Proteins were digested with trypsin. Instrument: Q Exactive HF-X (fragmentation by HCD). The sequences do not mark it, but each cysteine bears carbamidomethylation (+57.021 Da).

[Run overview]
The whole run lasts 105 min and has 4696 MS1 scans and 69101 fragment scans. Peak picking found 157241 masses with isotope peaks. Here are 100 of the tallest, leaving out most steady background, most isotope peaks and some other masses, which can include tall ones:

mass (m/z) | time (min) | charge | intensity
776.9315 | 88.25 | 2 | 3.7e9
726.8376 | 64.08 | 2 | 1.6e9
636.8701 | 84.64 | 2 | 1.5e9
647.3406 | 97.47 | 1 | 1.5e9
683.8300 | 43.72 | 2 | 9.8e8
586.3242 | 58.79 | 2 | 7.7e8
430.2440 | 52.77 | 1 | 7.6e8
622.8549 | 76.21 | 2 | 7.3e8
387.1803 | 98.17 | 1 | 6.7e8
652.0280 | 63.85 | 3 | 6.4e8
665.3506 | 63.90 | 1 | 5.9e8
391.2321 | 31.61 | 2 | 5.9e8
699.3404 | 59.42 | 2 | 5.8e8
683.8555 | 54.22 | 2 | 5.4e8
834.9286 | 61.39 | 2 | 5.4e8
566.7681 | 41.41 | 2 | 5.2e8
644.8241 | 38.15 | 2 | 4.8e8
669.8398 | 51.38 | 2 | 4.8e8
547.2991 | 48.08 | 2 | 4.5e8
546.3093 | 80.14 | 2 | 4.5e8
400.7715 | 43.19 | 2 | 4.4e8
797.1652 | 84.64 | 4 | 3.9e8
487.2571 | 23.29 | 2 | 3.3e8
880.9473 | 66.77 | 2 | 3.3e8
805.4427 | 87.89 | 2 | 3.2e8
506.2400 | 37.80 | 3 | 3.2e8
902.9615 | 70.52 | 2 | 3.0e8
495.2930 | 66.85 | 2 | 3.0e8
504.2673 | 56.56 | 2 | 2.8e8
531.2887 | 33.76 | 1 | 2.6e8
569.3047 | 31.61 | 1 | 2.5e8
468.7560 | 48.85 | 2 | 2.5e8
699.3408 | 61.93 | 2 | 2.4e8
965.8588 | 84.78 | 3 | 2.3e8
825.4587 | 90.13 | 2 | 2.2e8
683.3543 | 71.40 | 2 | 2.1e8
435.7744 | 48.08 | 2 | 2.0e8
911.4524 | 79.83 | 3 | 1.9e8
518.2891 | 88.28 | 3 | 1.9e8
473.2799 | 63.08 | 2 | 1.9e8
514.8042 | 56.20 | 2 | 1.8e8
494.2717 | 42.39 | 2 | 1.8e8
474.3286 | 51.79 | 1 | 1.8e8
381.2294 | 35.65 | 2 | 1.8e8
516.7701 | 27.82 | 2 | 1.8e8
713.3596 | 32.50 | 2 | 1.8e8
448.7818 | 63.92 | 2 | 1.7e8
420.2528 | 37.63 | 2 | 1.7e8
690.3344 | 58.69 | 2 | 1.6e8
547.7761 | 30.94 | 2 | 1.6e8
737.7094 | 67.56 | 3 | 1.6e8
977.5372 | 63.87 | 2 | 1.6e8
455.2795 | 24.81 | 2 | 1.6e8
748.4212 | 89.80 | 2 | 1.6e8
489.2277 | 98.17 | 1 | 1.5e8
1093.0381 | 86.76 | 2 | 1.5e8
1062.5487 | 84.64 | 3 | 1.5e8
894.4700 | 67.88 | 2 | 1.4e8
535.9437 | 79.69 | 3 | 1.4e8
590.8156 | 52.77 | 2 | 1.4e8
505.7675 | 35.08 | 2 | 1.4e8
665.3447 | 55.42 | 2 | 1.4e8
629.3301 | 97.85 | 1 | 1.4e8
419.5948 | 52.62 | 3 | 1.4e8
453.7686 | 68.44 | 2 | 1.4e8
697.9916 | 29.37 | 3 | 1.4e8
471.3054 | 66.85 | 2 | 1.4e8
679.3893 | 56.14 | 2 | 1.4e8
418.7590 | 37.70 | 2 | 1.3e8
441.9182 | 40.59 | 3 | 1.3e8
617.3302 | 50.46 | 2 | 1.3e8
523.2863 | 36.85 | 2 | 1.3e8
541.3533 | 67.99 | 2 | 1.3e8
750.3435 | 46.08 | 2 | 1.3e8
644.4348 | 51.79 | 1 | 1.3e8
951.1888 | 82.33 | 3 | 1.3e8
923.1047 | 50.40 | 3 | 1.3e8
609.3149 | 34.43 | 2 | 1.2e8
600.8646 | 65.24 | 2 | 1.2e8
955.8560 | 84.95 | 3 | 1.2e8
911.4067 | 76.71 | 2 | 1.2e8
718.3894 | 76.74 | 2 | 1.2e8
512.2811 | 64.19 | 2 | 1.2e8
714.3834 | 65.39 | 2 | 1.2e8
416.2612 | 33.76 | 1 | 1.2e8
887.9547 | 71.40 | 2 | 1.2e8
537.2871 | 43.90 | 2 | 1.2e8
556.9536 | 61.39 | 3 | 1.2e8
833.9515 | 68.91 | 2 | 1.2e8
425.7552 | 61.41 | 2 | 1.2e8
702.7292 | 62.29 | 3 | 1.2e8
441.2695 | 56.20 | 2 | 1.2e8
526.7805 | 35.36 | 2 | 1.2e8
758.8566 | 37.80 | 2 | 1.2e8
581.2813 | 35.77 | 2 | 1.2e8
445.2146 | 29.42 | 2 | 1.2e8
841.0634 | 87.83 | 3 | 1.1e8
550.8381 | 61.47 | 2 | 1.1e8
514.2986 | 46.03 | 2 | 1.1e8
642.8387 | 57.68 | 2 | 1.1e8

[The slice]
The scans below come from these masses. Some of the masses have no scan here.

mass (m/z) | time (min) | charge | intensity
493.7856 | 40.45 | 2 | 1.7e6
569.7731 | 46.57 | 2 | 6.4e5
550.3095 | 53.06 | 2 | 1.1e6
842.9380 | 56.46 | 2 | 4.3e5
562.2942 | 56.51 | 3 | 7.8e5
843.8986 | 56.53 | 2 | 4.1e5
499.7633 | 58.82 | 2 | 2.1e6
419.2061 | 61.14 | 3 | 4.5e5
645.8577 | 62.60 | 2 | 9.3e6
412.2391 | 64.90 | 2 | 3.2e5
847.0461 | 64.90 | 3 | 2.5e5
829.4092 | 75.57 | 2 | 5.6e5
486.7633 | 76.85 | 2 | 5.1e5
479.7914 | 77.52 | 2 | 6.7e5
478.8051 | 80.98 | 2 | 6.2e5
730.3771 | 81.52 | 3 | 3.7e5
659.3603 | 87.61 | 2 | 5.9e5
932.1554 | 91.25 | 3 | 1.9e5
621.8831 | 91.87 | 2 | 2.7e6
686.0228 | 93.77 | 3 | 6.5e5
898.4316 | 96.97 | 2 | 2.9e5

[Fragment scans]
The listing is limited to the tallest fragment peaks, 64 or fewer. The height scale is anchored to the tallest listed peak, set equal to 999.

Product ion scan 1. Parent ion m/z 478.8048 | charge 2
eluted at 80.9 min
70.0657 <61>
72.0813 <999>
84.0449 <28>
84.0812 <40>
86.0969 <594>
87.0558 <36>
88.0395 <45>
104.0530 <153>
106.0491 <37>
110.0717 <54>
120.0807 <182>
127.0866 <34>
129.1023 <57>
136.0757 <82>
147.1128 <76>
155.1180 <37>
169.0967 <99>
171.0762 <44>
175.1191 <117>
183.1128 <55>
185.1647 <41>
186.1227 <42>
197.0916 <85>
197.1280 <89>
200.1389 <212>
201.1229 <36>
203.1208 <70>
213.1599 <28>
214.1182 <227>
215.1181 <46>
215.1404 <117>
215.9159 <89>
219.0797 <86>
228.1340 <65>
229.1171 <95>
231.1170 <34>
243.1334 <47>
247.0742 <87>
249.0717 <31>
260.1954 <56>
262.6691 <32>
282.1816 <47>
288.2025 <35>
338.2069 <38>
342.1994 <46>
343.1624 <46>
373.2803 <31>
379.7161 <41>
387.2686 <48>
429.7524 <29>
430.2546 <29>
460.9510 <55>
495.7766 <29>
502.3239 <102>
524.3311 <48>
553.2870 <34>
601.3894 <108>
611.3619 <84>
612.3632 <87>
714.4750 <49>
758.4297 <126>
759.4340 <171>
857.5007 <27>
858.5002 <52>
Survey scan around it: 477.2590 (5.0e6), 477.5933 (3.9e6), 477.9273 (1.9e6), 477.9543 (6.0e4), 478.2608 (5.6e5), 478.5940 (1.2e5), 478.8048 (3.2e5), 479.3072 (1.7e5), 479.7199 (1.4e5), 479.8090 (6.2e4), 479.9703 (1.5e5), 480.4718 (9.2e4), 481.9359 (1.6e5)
Assignment: EILVEILK
Conf.: 0.45
Could also be: EIIVELLK [0.45]
Marked peaks, assuming the first: 72.08 -> imm(V); 86.10 -> imm(L/I); 215.14 -> a2; 601.39 -> y5; 502.32 -> y4; 147.11 -> y1; 129.10 -> y1-H2O; 260.20 -> y2; 714.48 -> y6; 243.13 -> b2; 342.20 -> int(LVE); 84.08 -> imm(K-NH3); 338.21 -> b3-H2O; 373.28 -> y3; 84.04 -> imm(E-H2O)

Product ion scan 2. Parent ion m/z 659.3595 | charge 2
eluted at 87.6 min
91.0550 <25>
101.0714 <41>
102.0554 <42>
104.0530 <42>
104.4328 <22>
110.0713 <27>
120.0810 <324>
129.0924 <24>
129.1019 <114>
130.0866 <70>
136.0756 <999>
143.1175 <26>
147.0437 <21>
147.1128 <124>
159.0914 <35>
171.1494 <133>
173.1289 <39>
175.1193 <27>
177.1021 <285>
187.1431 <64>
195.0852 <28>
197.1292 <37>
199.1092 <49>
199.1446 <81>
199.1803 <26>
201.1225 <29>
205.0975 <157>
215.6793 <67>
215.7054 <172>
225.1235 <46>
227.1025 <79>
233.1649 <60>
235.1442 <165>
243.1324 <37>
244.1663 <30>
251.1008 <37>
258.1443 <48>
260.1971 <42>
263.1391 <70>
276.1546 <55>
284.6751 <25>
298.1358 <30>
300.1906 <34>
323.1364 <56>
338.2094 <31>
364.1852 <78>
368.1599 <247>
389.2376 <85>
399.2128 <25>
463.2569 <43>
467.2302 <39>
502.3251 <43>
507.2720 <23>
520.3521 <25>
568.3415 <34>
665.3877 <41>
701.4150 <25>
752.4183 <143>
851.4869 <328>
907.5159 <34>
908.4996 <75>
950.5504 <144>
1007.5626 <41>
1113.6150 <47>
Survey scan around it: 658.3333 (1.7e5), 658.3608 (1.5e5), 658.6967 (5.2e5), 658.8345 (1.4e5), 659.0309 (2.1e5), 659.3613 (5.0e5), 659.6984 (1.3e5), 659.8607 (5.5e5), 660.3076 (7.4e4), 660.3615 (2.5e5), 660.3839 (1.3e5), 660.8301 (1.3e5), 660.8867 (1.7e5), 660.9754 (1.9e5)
Assignment: GFYVVSYLLEK
Conf.: 0.99
Marked peaks: 136.08 -> imm(Y); 851.49 -> y7; 120.08 -> imm(F); 177.10 -> a2; 368.16 -> b3; 235.14 -> int(YV-CO); 205.10 -> b2; 950.55 -> y8; 752.42 -> y6; 171.15 -> int(VV-CO); 147.11 -> y1; 129.10 -> y1-H2O; 389.24 -> y3; 199.14 -> int(VV); 364.19 -> int(SYL); 130.09 -> y1-NH3; 263.14 -> int(YV); 276.15 -> y2; 258.14 -> y2-H2O; 1113.62 -> y9; 225.12 -> int(LE-H2O); 502.33 -> y4; 463.26 -> int(VSYL); 102.06 -> imm(E); 665.39 -> y5; 467.23 -> b4; 243.13 -> int(LE); 251.10 -> int(SY)

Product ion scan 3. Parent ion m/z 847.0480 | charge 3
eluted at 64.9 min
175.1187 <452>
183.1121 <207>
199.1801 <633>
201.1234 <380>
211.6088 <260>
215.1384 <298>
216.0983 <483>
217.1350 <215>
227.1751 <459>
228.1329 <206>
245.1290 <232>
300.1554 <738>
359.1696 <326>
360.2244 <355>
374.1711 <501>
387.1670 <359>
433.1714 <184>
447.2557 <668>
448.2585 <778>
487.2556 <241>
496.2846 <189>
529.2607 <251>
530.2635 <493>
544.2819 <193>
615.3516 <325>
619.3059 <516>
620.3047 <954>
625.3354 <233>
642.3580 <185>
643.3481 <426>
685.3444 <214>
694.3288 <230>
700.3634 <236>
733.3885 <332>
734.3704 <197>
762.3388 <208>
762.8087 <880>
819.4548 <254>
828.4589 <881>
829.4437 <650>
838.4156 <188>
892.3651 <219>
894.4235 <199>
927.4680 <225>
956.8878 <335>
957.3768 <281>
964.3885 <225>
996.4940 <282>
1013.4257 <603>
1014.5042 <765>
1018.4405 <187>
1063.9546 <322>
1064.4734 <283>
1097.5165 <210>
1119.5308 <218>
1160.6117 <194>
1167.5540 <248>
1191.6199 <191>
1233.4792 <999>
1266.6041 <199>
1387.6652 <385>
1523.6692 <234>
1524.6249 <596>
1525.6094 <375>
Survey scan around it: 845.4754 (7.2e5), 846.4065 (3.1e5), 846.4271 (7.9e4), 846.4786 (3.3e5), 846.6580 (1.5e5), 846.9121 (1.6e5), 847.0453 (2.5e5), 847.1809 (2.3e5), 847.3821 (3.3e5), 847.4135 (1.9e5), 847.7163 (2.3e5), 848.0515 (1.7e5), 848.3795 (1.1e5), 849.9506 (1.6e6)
Assignment: LADLTLECVPGHPGDGLDNDCDR
Conf.: 0.90
Marked peaks: 1233.48 -> y11; 762.81 -> y14++; 300.16 -> b3; 1013.43 -> y18++; 1524.62 -> y14; 175.12 -> y1; 956.89 -> y17++; 1063.95 -> y19++; 964.39 -> y8; 892.37 -> y16++; 496.28 -> b5-H2O

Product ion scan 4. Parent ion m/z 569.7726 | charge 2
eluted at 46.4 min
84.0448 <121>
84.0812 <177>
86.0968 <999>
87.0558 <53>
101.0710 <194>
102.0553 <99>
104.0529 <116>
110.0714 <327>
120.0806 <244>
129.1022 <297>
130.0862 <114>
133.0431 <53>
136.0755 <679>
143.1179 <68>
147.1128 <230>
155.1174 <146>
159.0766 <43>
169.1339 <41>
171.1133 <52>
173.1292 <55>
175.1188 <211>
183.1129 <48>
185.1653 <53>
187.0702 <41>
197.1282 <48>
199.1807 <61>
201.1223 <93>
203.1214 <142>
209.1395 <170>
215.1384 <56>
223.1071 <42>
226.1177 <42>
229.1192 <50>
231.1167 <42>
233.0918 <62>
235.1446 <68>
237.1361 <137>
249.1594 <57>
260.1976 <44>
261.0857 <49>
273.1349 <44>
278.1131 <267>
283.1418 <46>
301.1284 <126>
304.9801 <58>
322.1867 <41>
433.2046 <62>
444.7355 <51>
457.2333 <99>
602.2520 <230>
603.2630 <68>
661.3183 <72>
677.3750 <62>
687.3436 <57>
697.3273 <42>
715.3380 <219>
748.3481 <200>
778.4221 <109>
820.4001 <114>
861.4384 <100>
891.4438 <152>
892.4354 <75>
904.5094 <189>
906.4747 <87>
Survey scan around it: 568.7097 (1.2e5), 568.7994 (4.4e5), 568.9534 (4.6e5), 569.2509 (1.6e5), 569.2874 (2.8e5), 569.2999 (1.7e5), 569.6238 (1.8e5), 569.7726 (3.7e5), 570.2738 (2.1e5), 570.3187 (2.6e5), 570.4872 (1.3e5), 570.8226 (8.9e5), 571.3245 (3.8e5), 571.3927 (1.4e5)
Assignment: YNISIDEER
Conf.: 0.99
Marked peaks: 86.10 -> imm(L/I); 136.08 -> imm(Y); 278.11 -> b2; 175.12 -> y1; 748.35 -> y6; 84.04 -> imm(E-H2O); 861.44 -> y7; 102.06 -> imm(E); 661.32 -> y5; 433.20 -> y3; 87.06 -> imm(N); 261.09 -> b2-NH3

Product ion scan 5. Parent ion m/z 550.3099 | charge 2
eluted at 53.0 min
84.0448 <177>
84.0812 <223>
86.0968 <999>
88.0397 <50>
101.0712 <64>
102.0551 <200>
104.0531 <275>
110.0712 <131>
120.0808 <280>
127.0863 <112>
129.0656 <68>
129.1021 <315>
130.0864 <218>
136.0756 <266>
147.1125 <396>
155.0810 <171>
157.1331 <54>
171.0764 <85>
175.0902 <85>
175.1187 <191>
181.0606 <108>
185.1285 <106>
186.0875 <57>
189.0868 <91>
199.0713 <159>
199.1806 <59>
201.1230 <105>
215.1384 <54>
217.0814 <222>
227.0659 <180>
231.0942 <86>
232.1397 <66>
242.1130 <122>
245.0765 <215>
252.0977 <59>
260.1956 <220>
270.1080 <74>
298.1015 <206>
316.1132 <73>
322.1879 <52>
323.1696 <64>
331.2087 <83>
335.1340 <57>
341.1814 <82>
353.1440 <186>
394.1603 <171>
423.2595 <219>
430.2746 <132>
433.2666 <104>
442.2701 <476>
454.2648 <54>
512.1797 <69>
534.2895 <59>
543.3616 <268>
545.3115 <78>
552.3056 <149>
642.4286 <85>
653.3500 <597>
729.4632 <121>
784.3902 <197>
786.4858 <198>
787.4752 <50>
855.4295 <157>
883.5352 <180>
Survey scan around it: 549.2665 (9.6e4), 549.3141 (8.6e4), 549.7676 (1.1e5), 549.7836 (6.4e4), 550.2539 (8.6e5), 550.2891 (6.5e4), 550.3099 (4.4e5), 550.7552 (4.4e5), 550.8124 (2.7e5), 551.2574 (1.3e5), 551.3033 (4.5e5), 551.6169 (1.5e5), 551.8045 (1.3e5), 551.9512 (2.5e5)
Assignment: TDPGSVLVVGR
Conf.: 0.99
Marked peaks: 86.10 -> imm(L/I); 442.27 -> y9++; 543.36 -> y5; 217.08 -> b2; 786.49 -> y8; 175.12 -> y1; 353.14 -> b4-H2O; 883.54 -> y9; 199.07 -> b2-H2O; 430.27 -> y4; 242.11 -> int(PGS); 729.46 -> y7; 433.27 -> y9-H2O++; 189.09 -> a2; 642.43 -> y6; 331.21 -> y3; 341.18 -> int(PGSV); 270.11 -> int(DPG); 232.14 -> y2; 454.26 -> int(PGSVL); 88.04 -> imm(D)
Probably mixed in: EDAMTEYLK (2+), giving 147.11 -> y1; 245.08 -> b2; 260.20 -> y2; 316.11 -> b3; 423.26 -> y3; 552.31 -> y4; 653.35 -> y5; 784.39 -> y6; 855.43 -> y7

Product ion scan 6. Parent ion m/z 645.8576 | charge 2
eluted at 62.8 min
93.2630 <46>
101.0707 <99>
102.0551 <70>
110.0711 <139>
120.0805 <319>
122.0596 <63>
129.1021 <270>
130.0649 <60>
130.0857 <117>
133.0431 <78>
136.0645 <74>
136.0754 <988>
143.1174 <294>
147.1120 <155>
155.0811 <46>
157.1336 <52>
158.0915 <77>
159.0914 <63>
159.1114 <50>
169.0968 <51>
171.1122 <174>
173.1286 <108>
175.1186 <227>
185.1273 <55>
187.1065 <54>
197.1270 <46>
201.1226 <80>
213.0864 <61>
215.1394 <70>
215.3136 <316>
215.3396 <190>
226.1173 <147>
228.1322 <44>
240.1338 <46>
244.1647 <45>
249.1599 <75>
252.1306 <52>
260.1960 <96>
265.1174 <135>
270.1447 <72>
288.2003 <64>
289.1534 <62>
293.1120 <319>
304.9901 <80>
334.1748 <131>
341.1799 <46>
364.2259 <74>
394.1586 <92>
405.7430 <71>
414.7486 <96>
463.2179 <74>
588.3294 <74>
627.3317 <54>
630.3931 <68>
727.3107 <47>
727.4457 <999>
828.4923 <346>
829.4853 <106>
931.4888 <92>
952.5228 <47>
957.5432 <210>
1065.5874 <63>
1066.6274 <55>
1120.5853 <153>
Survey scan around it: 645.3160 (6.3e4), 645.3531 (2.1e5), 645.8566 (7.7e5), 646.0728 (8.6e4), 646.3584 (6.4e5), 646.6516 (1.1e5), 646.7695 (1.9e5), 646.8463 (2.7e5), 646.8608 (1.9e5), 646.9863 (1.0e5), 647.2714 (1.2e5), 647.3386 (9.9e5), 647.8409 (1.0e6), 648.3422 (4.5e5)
Assignment: GIYETPAGTILR
Conf.: 0.99
Marked peaks: 727.45 -> y7; 136.08 -> imm(Y); 828.49 -> y8; 293.11 -> int(YE); 143.12 -> a2; 175.12 -> y1; 957.54 -> y9; 171.11 -> b2; 1120.59 -> y10; 226.12 -> int(PAG); 265.12 -> int(YE-CO); 334.17 -> b3; 414.75 -> y8++; 394.16 -> int(YET); 158.09 -> y1-NH3; 364.23 -> y7++; 463.22 -> b4; 270.14 -> int(TPA); 405.74 -> y8-H2O++; 102.06 -> imm(E); 215.14 -> int(TI); 630.39 -> y6; 288.20 -> y2; 169.10 -> int(PA); 197.13 -> int(TI-H2O)

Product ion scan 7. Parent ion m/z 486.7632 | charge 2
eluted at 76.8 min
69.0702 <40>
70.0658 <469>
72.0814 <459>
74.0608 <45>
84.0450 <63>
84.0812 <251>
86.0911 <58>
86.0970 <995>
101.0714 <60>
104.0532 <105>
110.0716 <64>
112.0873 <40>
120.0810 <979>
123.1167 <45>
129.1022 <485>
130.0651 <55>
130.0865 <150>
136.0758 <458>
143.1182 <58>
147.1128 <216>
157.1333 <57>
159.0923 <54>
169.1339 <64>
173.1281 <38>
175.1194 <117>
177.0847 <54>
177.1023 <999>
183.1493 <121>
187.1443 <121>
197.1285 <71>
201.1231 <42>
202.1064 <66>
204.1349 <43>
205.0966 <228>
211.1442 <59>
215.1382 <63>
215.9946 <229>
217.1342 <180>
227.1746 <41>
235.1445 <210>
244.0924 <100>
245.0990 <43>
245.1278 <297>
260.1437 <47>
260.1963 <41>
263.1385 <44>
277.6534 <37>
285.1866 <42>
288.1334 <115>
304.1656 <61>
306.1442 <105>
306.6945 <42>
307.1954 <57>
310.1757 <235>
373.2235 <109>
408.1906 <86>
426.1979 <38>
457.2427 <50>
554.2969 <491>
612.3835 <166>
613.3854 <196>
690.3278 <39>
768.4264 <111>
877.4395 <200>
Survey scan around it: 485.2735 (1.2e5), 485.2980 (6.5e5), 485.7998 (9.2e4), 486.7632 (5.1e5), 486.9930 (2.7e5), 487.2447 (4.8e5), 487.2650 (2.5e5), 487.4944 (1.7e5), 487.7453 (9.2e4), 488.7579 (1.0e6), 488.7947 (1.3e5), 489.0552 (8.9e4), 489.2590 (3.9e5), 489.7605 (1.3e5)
Assignment: GFTLPFYK
Conf.: 0.99
Marked peaks: 177.10 -> a2; 86.10 -> imm(L/I); 120.08 -> imm(F); 554.30 -> y4; 129.10 -> y1-H2O; 70.07 -> imm(P); 136.08 -> imm(Y); 245.13 -> int(PF); 84.08 -> imm(K-NH3); 310.18 -> y2; 205.10 -> b2; 147.11 -> y1; 217.13 -> int(PF-CO); 130.09 -> y1-NH3; 183.15 -> int(LP-CO); 187.14 -> int(TL-CO); 288.13 -> b3-H2O; 768.43 -> y6; 306.14 -> b3; 408.19 -> int(PFY); 197.13 -> int(TL-H2O); 215.14 -> int(TL); 211.14 -> int(LP); 457.24 -> y3; 74.06 -> imm(T); 277.65 -> y4++

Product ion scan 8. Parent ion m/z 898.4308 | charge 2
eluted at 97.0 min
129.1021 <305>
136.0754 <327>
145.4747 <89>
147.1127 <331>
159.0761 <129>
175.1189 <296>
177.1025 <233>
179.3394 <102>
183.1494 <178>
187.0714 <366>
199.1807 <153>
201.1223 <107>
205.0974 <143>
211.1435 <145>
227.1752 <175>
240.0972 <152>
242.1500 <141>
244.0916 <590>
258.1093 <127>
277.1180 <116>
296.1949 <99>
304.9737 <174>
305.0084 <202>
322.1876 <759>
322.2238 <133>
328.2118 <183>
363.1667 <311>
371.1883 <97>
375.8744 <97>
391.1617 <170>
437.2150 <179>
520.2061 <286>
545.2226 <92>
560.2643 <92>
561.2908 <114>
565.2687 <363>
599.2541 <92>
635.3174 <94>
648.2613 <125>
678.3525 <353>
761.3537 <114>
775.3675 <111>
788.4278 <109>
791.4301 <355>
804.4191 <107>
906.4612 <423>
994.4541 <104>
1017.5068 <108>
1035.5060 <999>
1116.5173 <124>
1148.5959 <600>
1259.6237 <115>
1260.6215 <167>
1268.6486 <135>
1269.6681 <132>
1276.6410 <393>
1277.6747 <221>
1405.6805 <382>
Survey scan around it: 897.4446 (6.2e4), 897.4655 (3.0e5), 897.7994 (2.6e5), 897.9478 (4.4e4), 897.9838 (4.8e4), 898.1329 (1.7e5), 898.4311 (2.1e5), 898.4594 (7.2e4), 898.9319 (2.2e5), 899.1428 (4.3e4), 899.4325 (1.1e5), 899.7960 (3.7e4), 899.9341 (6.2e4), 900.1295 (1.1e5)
Assignment: DAGFEQIEDLLQDFR
Conf.: 0.99
Marked peaks: 1035.51 -> y8; 322.19 -> y2; 1148.60 -> y9; 244.09 -> b3; 906.46 -> y7; 1276.64 -> y10; 1405.68 -> y11; 187.07 -> b2; 565.27 -> y4; 791.43 -> y6; 678.35 -> y5; 363.17 -> a4; 175.12 -> y1; 520.21 -> b5; 177.10 -> int(GF-CO); 437.22 -> y3; 227.18 -> int(LL); 391.16 -> b4; 1260.62 -> y10-NH3 M+1; 199.18 -> int(LL-CO); 240.10 -> int(EQ-H2O); 205.10 -> int(GF); 242.15 -> int(QI); 159.08 -> a2; 258.11 -> int(EQ); 648.26 -> b6; 277.12 -> int(FE); 1259.62 -> y10-NH3; 761.35 -> b7; 1017.51 -> y8-H2O

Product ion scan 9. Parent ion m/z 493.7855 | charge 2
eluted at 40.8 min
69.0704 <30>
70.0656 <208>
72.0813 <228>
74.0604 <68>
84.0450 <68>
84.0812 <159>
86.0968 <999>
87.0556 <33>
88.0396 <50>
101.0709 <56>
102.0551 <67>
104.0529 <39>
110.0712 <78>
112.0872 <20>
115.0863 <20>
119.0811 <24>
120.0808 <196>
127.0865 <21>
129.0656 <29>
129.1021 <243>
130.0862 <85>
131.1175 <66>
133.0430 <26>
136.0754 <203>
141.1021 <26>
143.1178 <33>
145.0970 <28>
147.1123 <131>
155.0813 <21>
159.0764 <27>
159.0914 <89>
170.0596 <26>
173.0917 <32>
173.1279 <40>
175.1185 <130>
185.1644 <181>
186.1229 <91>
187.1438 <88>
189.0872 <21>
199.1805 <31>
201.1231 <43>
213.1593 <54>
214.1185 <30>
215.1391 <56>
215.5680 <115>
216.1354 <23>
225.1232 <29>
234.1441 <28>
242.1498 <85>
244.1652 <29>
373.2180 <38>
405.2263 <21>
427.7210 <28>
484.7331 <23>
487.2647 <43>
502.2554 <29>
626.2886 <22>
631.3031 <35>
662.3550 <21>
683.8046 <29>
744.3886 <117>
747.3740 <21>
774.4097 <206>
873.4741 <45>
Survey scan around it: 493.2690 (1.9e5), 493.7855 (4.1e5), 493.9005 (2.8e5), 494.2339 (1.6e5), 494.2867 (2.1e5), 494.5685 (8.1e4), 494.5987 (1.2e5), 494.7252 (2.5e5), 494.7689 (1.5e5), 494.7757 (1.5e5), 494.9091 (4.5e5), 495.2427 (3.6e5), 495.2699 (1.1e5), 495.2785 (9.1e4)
Assignment: IVGNESLVR
Conf.: 0.90
Marked peaks: 86.10 -> imm(L/I); 72.08 -> imm(V); 774.41 -> y7; 185.16 -> a2; 175.12 -> y1; 84.05 -> imm(E-H2O); 102.06 -> imm(E); 213.16 -> b2; 873.47 -> y8; 87.06 -> imm(N); 112.09 -> imm(R-NH3)

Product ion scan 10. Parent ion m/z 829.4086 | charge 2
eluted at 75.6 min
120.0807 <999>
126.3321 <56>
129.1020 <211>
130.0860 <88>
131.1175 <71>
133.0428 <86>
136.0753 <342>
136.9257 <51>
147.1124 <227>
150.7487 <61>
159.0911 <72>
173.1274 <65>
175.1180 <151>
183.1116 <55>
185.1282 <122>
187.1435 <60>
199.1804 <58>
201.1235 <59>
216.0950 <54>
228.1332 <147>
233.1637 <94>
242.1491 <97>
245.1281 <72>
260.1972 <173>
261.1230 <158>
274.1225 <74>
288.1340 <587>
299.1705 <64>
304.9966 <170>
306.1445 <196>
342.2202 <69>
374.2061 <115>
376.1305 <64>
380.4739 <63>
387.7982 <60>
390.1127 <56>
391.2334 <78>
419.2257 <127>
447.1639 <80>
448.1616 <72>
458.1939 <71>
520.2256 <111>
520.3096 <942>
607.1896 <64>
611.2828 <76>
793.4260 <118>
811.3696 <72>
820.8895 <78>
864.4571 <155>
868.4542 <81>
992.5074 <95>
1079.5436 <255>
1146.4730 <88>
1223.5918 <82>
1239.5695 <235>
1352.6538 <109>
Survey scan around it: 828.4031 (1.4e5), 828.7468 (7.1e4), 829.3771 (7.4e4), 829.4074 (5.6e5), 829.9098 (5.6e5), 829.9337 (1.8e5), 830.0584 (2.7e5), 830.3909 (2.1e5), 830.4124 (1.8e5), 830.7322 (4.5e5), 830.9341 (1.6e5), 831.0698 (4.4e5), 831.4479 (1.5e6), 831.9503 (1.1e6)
Assignment: GTFLCSQACIPYLK
Conf.: 0.99
Marked peaks: 120.08 -> imm(F); 520.31 -> y4; 288.13 -> b3-H2O; 136.08 -> imm(Y); 1079.54 -> y9; 1239.57 -> y10; 147.11 -> y1; 129.10 -> y1-H2O; 306.14 -> b3; 260.20 -> y2; 261.12 -> int(PY); 864.46 -> y7; 419.23 -> b4; 793.43 -> y6; 374.21 -> int(IPY); 1352.65 -> y11; 992.51 -> y8; 130.09 -> y1-NH3; 133.04 -> imm(C(cam)); 447.16 -> int(CSQA); 820.89 -> precursor-NH3++; 391.23 -> a4; 611.28 -> y10-H2O++; 274.12 -> int(LC); 216.10 -> int(SQ)

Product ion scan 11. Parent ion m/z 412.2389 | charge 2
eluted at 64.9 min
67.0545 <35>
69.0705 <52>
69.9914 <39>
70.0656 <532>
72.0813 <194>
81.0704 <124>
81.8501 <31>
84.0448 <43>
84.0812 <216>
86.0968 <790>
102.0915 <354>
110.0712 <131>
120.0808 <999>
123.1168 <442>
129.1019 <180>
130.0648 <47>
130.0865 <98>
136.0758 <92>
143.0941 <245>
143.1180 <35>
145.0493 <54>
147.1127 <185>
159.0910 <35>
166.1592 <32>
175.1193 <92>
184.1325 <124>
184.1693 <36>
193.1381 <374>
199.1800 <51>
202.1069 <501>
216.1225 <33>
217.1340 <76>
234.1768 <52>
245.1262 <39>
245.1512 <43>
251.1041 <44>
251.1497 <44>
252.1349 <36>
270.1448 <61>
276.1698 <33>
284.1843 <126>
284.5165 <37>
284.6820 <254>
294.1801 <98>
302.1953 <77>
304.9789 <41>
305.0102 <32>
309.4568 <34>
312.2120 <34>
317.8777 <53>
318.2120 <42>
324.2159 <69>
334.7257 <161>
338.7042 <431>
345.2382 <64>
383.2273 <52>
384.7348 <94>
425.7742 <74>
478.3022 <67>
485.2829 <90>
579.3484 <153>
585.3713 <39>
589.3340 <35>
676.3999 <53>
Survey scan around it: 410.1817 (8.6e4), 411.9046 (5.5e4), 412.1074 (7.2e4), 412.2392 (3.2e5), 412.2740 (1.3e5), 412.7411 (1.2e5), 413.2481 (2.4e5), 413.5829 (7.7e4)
Assignment: FPTALFK
Conf.: 0.80
Could also be: other [0.20]
Marked peaks: 120.08 -> imm(F); 86.10 -> imm(L/I); 70.07 -> imm(P); 338.70 -> y6++; 84.08 -> imm(K-NH3); 147.11 -> y1; 129.10 -> y1-H2O; 579.35 -> y5; 294.18 -> y2; 130.09 -> y1-NH3; 217.13 -> a2; 478.30 -> y4; 270.14 -> int(PTA); 676.40 -> y6; 383.23 -> int(PTAL); 245.13 -> b2; 252.13 -> int(PTA-H2O); 276.17 -> y2-H2O

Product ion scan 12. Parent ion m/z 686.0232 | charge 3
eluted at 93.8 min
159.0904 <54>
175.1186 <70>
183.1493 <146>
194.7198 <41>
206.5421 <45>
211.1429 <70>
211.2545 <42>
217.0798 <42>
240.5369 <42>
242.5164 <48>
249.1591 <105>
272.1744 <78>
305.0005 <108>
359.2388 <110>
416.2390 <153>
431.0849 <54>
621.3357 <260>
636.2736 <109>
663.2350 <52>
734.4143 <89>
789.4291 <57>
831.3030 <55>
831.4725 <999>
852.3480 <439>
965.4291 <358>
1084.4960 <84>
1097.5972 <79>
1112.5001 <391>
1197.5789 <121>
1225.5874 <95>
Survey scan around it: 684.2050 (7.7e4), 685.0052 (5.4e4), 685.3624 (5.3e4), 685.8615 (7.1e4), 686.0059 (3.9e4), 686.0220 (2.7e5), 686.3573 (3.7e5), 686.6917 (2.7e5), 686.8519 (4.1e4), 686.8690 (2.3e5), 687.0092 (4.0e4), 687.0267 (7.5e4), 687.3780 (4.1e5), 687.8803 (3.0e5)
Assignment: not identified

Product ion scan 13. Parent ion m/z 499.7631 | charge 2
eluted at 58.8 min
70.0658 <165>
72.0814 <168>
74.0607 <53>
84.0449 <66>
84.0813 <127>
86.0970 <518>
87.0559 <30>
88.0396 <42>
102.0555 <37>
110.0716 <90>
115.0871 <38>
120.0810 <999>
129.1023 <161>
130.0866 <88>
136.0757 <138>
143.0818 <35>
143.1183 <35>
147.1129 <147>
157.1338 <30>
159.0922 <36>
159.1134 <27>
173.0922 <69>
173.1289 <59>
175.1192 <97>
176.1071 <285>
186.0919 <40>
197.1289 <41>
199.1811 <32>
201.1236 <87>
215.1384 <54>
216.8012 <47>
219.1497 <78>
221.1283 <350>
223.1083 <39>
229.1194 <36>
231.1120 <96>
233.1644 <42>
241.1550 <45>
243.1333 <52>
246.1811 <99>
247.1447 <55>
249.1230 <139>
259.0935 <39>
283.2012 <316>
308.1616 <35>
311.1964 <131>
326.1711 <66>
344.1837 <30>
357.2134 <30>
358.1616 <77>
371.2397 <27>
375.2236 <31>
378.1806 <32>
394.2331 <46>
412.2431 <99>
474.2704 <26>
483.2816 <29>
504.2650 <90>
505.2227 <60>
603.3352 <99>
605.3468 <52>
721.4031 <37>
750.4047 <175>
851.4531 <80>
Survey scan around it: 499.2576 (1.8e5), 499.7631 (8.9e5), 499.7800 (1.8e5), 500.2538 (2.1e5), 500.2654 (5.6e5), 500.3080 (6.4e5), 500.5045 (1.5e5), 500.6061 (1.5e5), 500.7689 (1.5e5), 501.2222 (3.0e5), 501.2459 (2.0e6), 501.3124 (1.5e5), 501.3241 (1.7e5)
Assignment: FTFVEEVK
Conf.: 0.99
Marked peaks: 120.08 -> imm(F); 221.13 -> a2; 750.40 -> y6; 72.08 -> imm(V); 129.10 -> y1-H2O; 147.11 -> y1; 249.12 -> b2; 84.08 -> imm(K-NH3); 603.34 -> y5; 246.18 -> y2; 231.11 -> b2-H2O; 504.27 -> y4; 130.09 -> y1-NH3; 201.12 -> int(VE-CO); 851.45 -> y7; 219.15 -> int(FV-CO); 358.16 -> int(VEE); 84.04 -> imm(E-H2O); 247.14 -> int(FV); 74.06 -> imm(T); 259.09 -> int(EE); 102.06 -> imm(E); 229.12 -> int(VE); 378.18 -> b3-H2O; 375.22 -> y3; 357.21 -> y3-H2O

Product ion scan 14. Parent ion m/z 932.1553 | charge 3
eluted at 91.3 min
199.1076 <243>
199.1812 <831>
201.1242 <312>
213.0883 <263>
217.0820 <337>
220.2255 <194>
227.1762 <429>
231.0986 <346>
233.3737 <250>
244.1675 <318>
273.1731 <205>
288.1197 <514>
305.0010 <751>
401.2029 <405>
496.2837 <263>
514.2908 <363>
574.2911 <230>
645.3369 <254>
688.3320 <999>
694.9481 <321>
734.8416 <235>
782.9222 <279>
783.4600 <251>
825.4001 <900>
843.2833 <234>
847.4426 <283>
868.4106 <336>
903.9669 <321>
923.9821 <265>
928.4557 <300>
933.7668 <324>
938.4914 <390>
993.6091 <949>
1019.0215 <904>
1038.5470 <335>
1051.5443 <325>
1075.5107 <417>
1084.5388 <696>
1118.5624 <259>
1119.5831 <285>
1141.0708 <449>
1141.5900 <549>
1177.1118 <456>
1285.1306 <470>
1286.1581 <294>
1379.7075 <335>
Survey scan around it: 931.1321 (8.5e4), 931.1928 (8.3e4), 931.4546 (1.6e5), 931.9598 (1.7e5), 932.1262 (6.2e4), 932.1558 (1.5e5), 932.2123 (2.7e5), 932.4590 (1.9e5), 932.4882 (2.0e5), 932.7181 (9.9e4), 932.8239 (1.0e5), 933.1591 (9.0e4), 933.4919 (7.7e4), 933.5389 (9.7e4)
Assignment: LLSEALMTELEANQSILLHGGPQSSR
Conf.: 0.90
Marked peaks: 688.33 -> y7; 1019.02 -> y19++; 825.40 -> y8; 199.18 -> a2; 1084.54 -> y20++; 288.12 -> int(SEA); 1141.07 -> y21++; 227.18 -> b2; 401.20 -> int(LSEA); 938.49 -> y9; 514.29 -> b5; 231.10 -> int(TE); 217.08 -> int(SE); 1051.54 -> y10; 903.97 -> y17++; 201.12 -> int(LS); 847.44 -> y16++; 782.92 -> y15++; 213.09 -> int(TE-H2O); 496.28 -> b5-H2O; 574.29 -> y5

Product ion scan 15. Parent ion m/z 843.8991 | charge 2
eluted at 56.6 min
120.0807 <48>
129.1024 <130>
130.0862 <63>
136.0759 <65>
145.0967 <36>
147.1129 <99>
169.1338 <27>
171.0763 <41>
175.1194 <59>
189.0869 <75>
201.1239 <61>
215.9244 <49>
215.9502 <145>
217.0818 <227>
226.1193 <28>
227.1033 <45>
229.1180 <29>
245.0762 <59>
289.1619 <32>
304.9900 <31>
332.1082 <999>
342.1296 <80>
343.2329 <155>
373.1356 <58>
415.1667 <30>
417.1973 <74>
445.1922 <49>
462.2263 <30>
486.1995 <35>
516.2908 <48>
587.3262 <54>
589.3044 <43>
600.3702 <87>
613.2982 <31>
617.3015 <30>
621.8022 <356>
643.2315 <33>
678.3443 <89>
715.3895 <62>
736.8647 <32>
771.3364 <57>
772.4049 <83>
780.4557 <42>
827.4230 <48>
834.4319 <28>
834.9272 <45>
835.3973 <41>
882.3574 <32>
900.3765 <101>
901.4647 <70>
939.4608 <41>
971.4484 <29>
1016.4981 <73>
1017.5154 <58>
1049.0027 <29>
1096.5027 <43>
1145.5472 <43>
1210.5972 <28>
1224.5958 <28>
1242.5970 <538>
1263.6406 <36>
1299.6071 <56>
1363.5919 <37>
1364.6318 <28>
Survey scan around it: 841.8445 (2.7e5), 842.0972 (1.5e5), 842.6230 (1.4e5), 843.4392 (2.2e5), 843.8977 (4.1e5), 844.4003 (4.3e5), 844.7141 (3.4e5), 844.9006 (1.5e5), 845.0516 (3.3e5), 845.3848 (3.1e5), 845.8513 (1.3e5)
Assignment: SEDLPEDWDKEPVK
Conf.: 0.99
Marked peaks: 332.11 -> b3; 1242.60 -> y10; 621.80 -> y10++; 217.08 -> b2; 343.23 -> y3; 129.10 -> y1-H2O; 147.11 -> y1; 678.34 -> y11++; 600.37 -> y5; 342.13 -> int(PED); 189.09 -> a2; 417.20 -> a4; 1016.50 -> y8; 130.09 -> y1-NH3; 201.12 -> int(DL-CO); 245.08 -> int(ED); 445.19 -> b4; 227.10 -> int(PE); 1145.55 -> y9; 643.23 -> int(PEDWD); 229.12 -> int(DL); 1224.60 -> y10-H2O

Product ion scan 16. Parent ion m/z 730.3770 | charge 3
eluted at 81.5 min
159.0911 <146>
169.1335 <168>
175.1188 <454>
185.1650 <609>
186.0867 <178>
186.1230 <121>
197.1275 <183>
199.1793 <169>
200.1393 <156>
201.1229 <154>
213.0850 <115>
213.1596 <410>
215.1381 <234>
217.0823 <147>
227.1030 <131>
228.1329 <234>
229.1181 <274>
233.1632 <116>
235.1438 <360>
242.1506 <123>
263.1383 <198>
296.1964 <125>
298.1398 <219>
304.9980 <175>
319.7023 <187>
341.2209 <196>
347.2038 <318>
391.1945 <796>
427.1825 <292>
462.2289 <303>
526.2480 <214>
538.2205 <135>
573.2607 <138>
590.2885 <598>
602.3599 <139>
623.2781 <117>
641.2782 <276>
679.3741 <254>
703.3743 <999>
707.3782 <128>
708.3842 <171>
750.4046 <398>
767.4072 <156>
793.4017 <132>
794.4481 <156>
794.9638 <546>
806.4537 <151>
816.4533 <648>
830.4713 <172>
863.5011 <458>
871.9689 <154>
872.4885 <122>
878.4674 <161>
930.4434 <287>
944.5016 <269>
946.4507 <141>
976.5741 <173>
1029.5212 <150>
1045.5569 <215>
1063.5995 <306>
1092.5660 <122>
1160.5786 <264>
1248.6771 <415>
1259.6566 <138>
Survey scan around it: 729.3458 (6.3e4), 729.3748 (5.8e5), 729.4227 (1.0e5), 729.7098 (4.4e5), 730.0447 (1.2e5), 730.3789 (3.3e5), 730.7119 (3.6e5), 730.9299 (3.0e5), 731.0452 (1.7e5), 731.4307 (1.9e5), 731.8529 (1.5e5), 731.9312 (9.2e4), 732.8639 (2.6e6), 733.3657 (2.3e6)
Assignment: YVQLPAEEVDTQLLQDATR
Conf.: 0.99
Marked peaks: 703.37 -> y6; 391.19 -> b3; 816.45 -> y7; 590.29 -> y5; 175.12 -> y1; 235.14 -> a2; 347.20 -> y3; 462.23 -> y4; 427.18 -> int(PAEE); 930.44 -> b8; 641.28 -> int(PAEEVD); 944.50 -> y8; 1160.58 -> y10; 298.14 -> int(PAE); 1045.56 -> y9; 526.25 -> int(PAEEV); 263.14 -> b2; 1029.52 -> b9; 573.26 -> y5-NH3; 1259.66 -> y11

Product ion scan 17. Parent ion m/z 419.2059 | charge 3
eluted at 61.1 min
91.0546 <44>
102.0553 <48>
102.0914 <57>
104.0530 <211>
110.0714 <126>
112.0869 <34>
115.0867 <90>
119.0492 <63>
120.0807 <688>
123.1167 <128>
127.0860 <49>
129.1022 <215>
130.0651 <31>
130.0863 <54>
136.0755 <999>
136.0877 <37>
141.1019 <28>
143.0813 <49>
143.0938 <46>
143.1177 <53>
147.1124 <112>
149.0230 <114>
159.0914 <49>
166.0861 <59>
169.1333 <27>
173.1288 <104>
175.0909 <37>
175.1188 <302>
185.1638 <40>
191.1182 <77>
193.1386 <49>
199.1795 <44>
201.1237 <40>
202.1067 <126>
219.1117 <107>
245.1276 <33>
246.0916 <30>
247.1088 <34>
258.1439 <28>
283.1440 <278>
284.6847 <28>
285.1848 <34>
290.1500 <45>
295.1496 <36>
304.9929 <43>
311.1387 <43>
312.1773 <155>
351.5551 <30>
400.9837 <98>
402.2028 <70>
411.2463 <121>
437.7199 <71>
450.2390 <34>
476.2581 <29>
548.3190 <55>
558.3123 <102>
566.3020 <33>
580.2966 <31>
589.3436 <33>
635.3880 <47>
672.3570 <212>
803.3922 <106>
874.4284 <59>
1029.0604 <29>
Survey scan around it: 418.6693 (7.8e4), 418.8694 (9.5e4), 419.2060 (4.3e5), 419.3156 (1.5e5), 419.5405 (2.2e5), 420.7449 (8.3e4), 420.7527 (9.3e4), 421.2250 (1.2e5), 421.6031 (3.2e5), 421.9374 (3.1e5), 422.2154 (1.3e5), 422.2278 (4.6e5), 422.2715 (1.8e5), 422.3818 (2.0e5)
Assignment: YFAAMNFVHR
Conf.: 0.99
Marked peaks: 136.08 -> imm(Y); 120.08 -> imm(F); 175.12 -> y1; 283.14 -> a2; 672.36 -> y5; 104.05 -> imm(M); 312.18 -> y2; 110.07 -> imm(H); 411.25 -> y3; 219.11 -> int(FA); 803.39 -> y6; 558.31 -> y4; 115.09 -> int(AA-CO); 191.12 -> int(FA-CO); 437.72 -> y7++; 402.20 -> y6++; 874.43 -> y7; 143.08 -> int(AA); 290.15 -> int(FAA); 311.14 -> b2; 295.15 -> y2-NH3; 112.09 -> imm(R-NH3); 246.09 -> int(MN)

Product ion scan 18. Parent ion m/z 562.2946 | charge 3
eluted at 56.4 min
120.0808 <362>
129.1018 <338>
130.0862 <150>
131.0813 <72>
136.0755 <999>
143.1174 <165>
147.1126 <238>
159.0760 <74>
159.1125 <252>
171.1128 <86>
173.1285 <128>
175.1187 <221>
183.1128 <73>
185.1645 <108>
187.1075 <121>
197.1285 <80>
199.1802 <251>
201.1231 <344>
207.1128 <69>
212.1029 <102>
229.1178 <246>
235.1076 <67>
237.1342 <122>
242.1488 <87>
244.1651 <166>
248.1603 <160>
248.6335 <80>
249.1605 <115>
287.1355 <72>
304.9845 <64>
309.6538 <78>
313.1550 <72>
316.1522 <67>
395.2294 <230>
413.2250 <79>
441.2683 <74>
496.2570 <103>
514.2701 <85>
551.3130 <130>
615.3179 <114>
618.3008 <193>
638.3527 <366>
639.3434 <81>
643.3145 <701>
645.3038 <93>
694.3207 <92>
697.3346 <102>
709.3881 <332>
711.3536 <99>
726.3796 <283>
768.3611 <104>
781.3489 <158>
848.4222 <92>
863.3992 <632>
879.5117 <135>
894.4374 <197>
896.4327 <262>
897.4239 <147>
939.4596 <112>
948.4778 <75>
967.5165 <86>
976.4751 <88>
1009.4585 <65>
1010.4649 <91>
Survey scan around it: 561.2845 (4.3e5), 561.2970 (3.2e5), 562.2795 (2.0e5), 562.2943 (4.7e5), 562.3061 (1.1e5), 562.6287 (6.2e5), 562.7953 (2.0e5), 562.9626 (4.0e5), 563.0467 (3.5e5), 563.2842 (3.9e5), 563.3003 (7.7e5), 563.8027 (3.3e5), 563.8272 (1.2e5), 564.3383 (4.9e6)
Assignment: RANATEYGLASGVFTK
Conf.: 0.99
Marked peaks: 136.08 -> imm(Y); 643.31 -> b6; 863.40 -> b8; 638.35 -> y6; 120.08 -> imm(F); 129.10 -> y1-H2O; 709.39 -> y7; 147.11 -> y1; 395.23 -> y3; 143.12 -> int(GL-CO); 248.16 -> y2; 130.09 -> y1-NH3; 551.31 -> y5; 615.32 -> a6; 496.26 -> b5-H2O; 976.48 -> b9; 242.15 -> int(GLA); 171.11 -> int(GL); 514.27 -> b5; 248.63 -> b5-H2O++; 413.23 -> b4; 159.08 -> int(AS); 131.08 -> int(AS-CO); 287.14 -> int(NAT); 313.16 -> b6-H2O++; 207.11 -> b4++

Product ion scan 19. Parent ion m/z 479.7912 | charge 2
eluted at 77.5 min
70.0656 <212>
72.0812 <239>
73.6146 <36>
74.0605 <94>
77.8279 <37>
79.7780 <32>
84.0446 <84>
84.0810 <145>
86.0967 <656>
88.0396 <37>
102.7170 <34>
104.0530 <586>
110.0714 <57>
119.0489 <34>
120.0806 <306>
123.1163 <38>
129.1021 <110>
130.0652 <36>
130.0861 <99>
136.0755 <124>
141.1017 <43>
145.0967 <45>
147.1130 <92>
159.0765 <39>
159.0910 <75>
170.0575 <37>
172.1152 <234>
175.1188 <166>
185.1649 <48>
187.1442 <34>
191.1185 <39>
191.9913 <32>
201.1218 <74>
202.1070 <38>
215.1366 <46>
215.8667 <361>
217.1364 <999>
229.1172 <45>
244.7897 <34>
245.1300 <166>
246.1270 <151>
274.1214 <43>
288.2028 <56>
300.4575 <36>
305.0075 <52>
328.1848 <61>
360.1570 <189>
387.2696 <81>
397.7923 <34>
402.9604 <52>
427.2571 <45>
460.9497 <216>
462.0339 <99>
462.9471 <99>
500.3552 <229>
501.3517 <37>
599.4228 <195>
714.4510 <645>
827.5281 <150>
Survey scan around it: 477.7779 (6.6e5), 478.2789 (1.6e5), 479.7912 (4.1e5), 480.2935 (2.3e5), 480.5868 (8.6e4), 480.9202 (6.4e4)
Assignment: MLDVLVLR
Conf.: 0.99
Marked peaks: 217.14 -> a2; 86.10 -> imm(L/I); 714.45 -> y6; 104.05 -> imm(M); 72.08 -> imm(V); 500.36 -> y4; 599.42 -> y5; 360.16 -> b3; 245.13 -> b2; 175.12 -> y1; 827.53 -> y7; 387.27 -> y3; 201.12 -> int(LD-CO); 328.18 -> int(LDV); 288.20 -> y2; 229.12 -> int(LD); 427.26 -> int(DVLV); 88.04 -> imm(D)

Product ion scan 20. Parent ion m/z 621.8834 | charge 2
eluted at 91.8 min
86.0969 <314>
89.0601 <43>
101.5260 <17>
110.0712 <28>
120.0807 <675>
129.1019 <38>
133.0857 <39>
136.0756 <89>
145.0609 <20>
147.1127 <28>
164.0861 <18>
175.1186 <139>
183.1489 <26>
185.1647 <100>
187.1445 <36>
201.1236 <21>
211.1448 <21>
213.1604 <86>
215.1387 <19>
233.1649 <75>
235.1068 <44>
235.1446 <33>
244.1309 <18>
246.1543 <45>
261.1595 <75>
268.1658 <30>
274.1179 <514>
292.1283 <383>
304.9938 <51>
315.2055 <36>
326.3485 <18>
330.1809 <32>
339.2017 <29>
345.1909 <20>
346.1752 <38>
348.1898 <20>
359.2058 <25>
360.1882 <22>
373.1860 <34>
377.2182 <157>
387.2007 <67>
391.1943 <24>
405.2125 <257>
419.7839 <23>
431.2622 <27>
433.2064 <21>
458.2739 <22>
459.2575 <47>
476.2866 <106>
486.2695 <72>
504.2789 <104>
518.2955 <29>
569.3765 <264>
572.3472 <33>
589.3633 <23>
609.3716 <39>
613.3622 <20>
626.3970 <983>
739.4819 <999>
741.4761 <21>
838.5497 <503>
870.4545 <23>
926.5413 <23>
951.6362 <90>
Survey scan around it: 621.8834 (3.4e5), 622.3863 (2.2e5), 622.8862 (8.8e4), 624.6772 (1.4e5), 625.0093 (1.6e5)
Assignment: GSFLVLGPLLAR
Conf.: 0.99
Marked peaks: 739.48 -> y7; 626.40 -> y6; 120.08 -> imm(F); 274.12 -> b3-H2O; 838.55 -> y8; 292.13 -> b3; 86.10 -> imm(L/I); 569.38 -> y5; 405.21 -> b4; 377.22 -> a4; 175.12 -> y1; 476.29 -> a5; 504.28 -> b5; 185.16 -> int(LV-CO); 951.64 -> y9; 213.16 -> int(LV); 233.16 -> int(FL-CO); 261.16 -> int(FL); 486.27 -> b5-H2O; 387.20 -> b4-H2O; 246.15 -> y2; 235.11 -> int(SF); 609.37 -> y6-NH3; 330.18 -> int(SFL-H2O); 268.17 -> int(LGP); 183.15 -> int(PL-CO); 211.14 -> int(PL); 348.19 -> int(SFL); 145.06 -> b2; 613.36 -> precursor-NH3++

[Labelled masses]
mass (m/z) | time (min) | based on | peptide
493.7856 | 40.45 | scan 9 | IVGNESLVR
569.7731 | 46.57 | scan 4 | YNISIDEER
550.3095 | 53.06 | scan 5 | TDPGSVLVVGR
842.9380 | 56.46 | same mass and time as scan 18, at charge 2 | RANATEYGLASGVFTK
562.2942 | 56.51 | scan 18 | RANATEYGLASGVFTK
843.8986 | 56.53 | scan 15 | SEDLPEDWDKEPVK
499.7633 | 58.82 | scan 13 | FTFVEEVK
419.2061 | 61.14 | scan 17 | YFAAMNFVHR
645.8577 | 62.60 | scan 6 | GIYETPAGTILR
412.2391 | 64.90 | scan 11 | FPTALFK (uncertain)
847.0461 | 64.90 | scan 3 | LADLTLECVPGHPGDGLDNDCDR
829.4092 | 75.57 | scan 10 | GTFLCSQACIPYLK
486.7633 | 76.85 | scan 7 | GFTLPFYK
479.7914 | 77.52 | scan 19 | MLDVLVLR
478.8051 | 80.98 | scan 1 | EILVEILK (I or L uncertain)
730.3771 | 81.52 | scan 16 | YVQLPAEEVDTQLLQDATR
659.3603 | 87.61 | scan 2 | GFYVVSYLLEK
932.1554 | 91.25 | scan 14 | LLSEALMTELEANQSILLHGGPQSSR
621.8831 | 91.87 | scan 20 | GSFLVLGPLLAR
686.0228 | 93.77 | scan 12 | unknown
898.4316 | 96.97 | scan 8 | DAGFEQIEDLLQDFR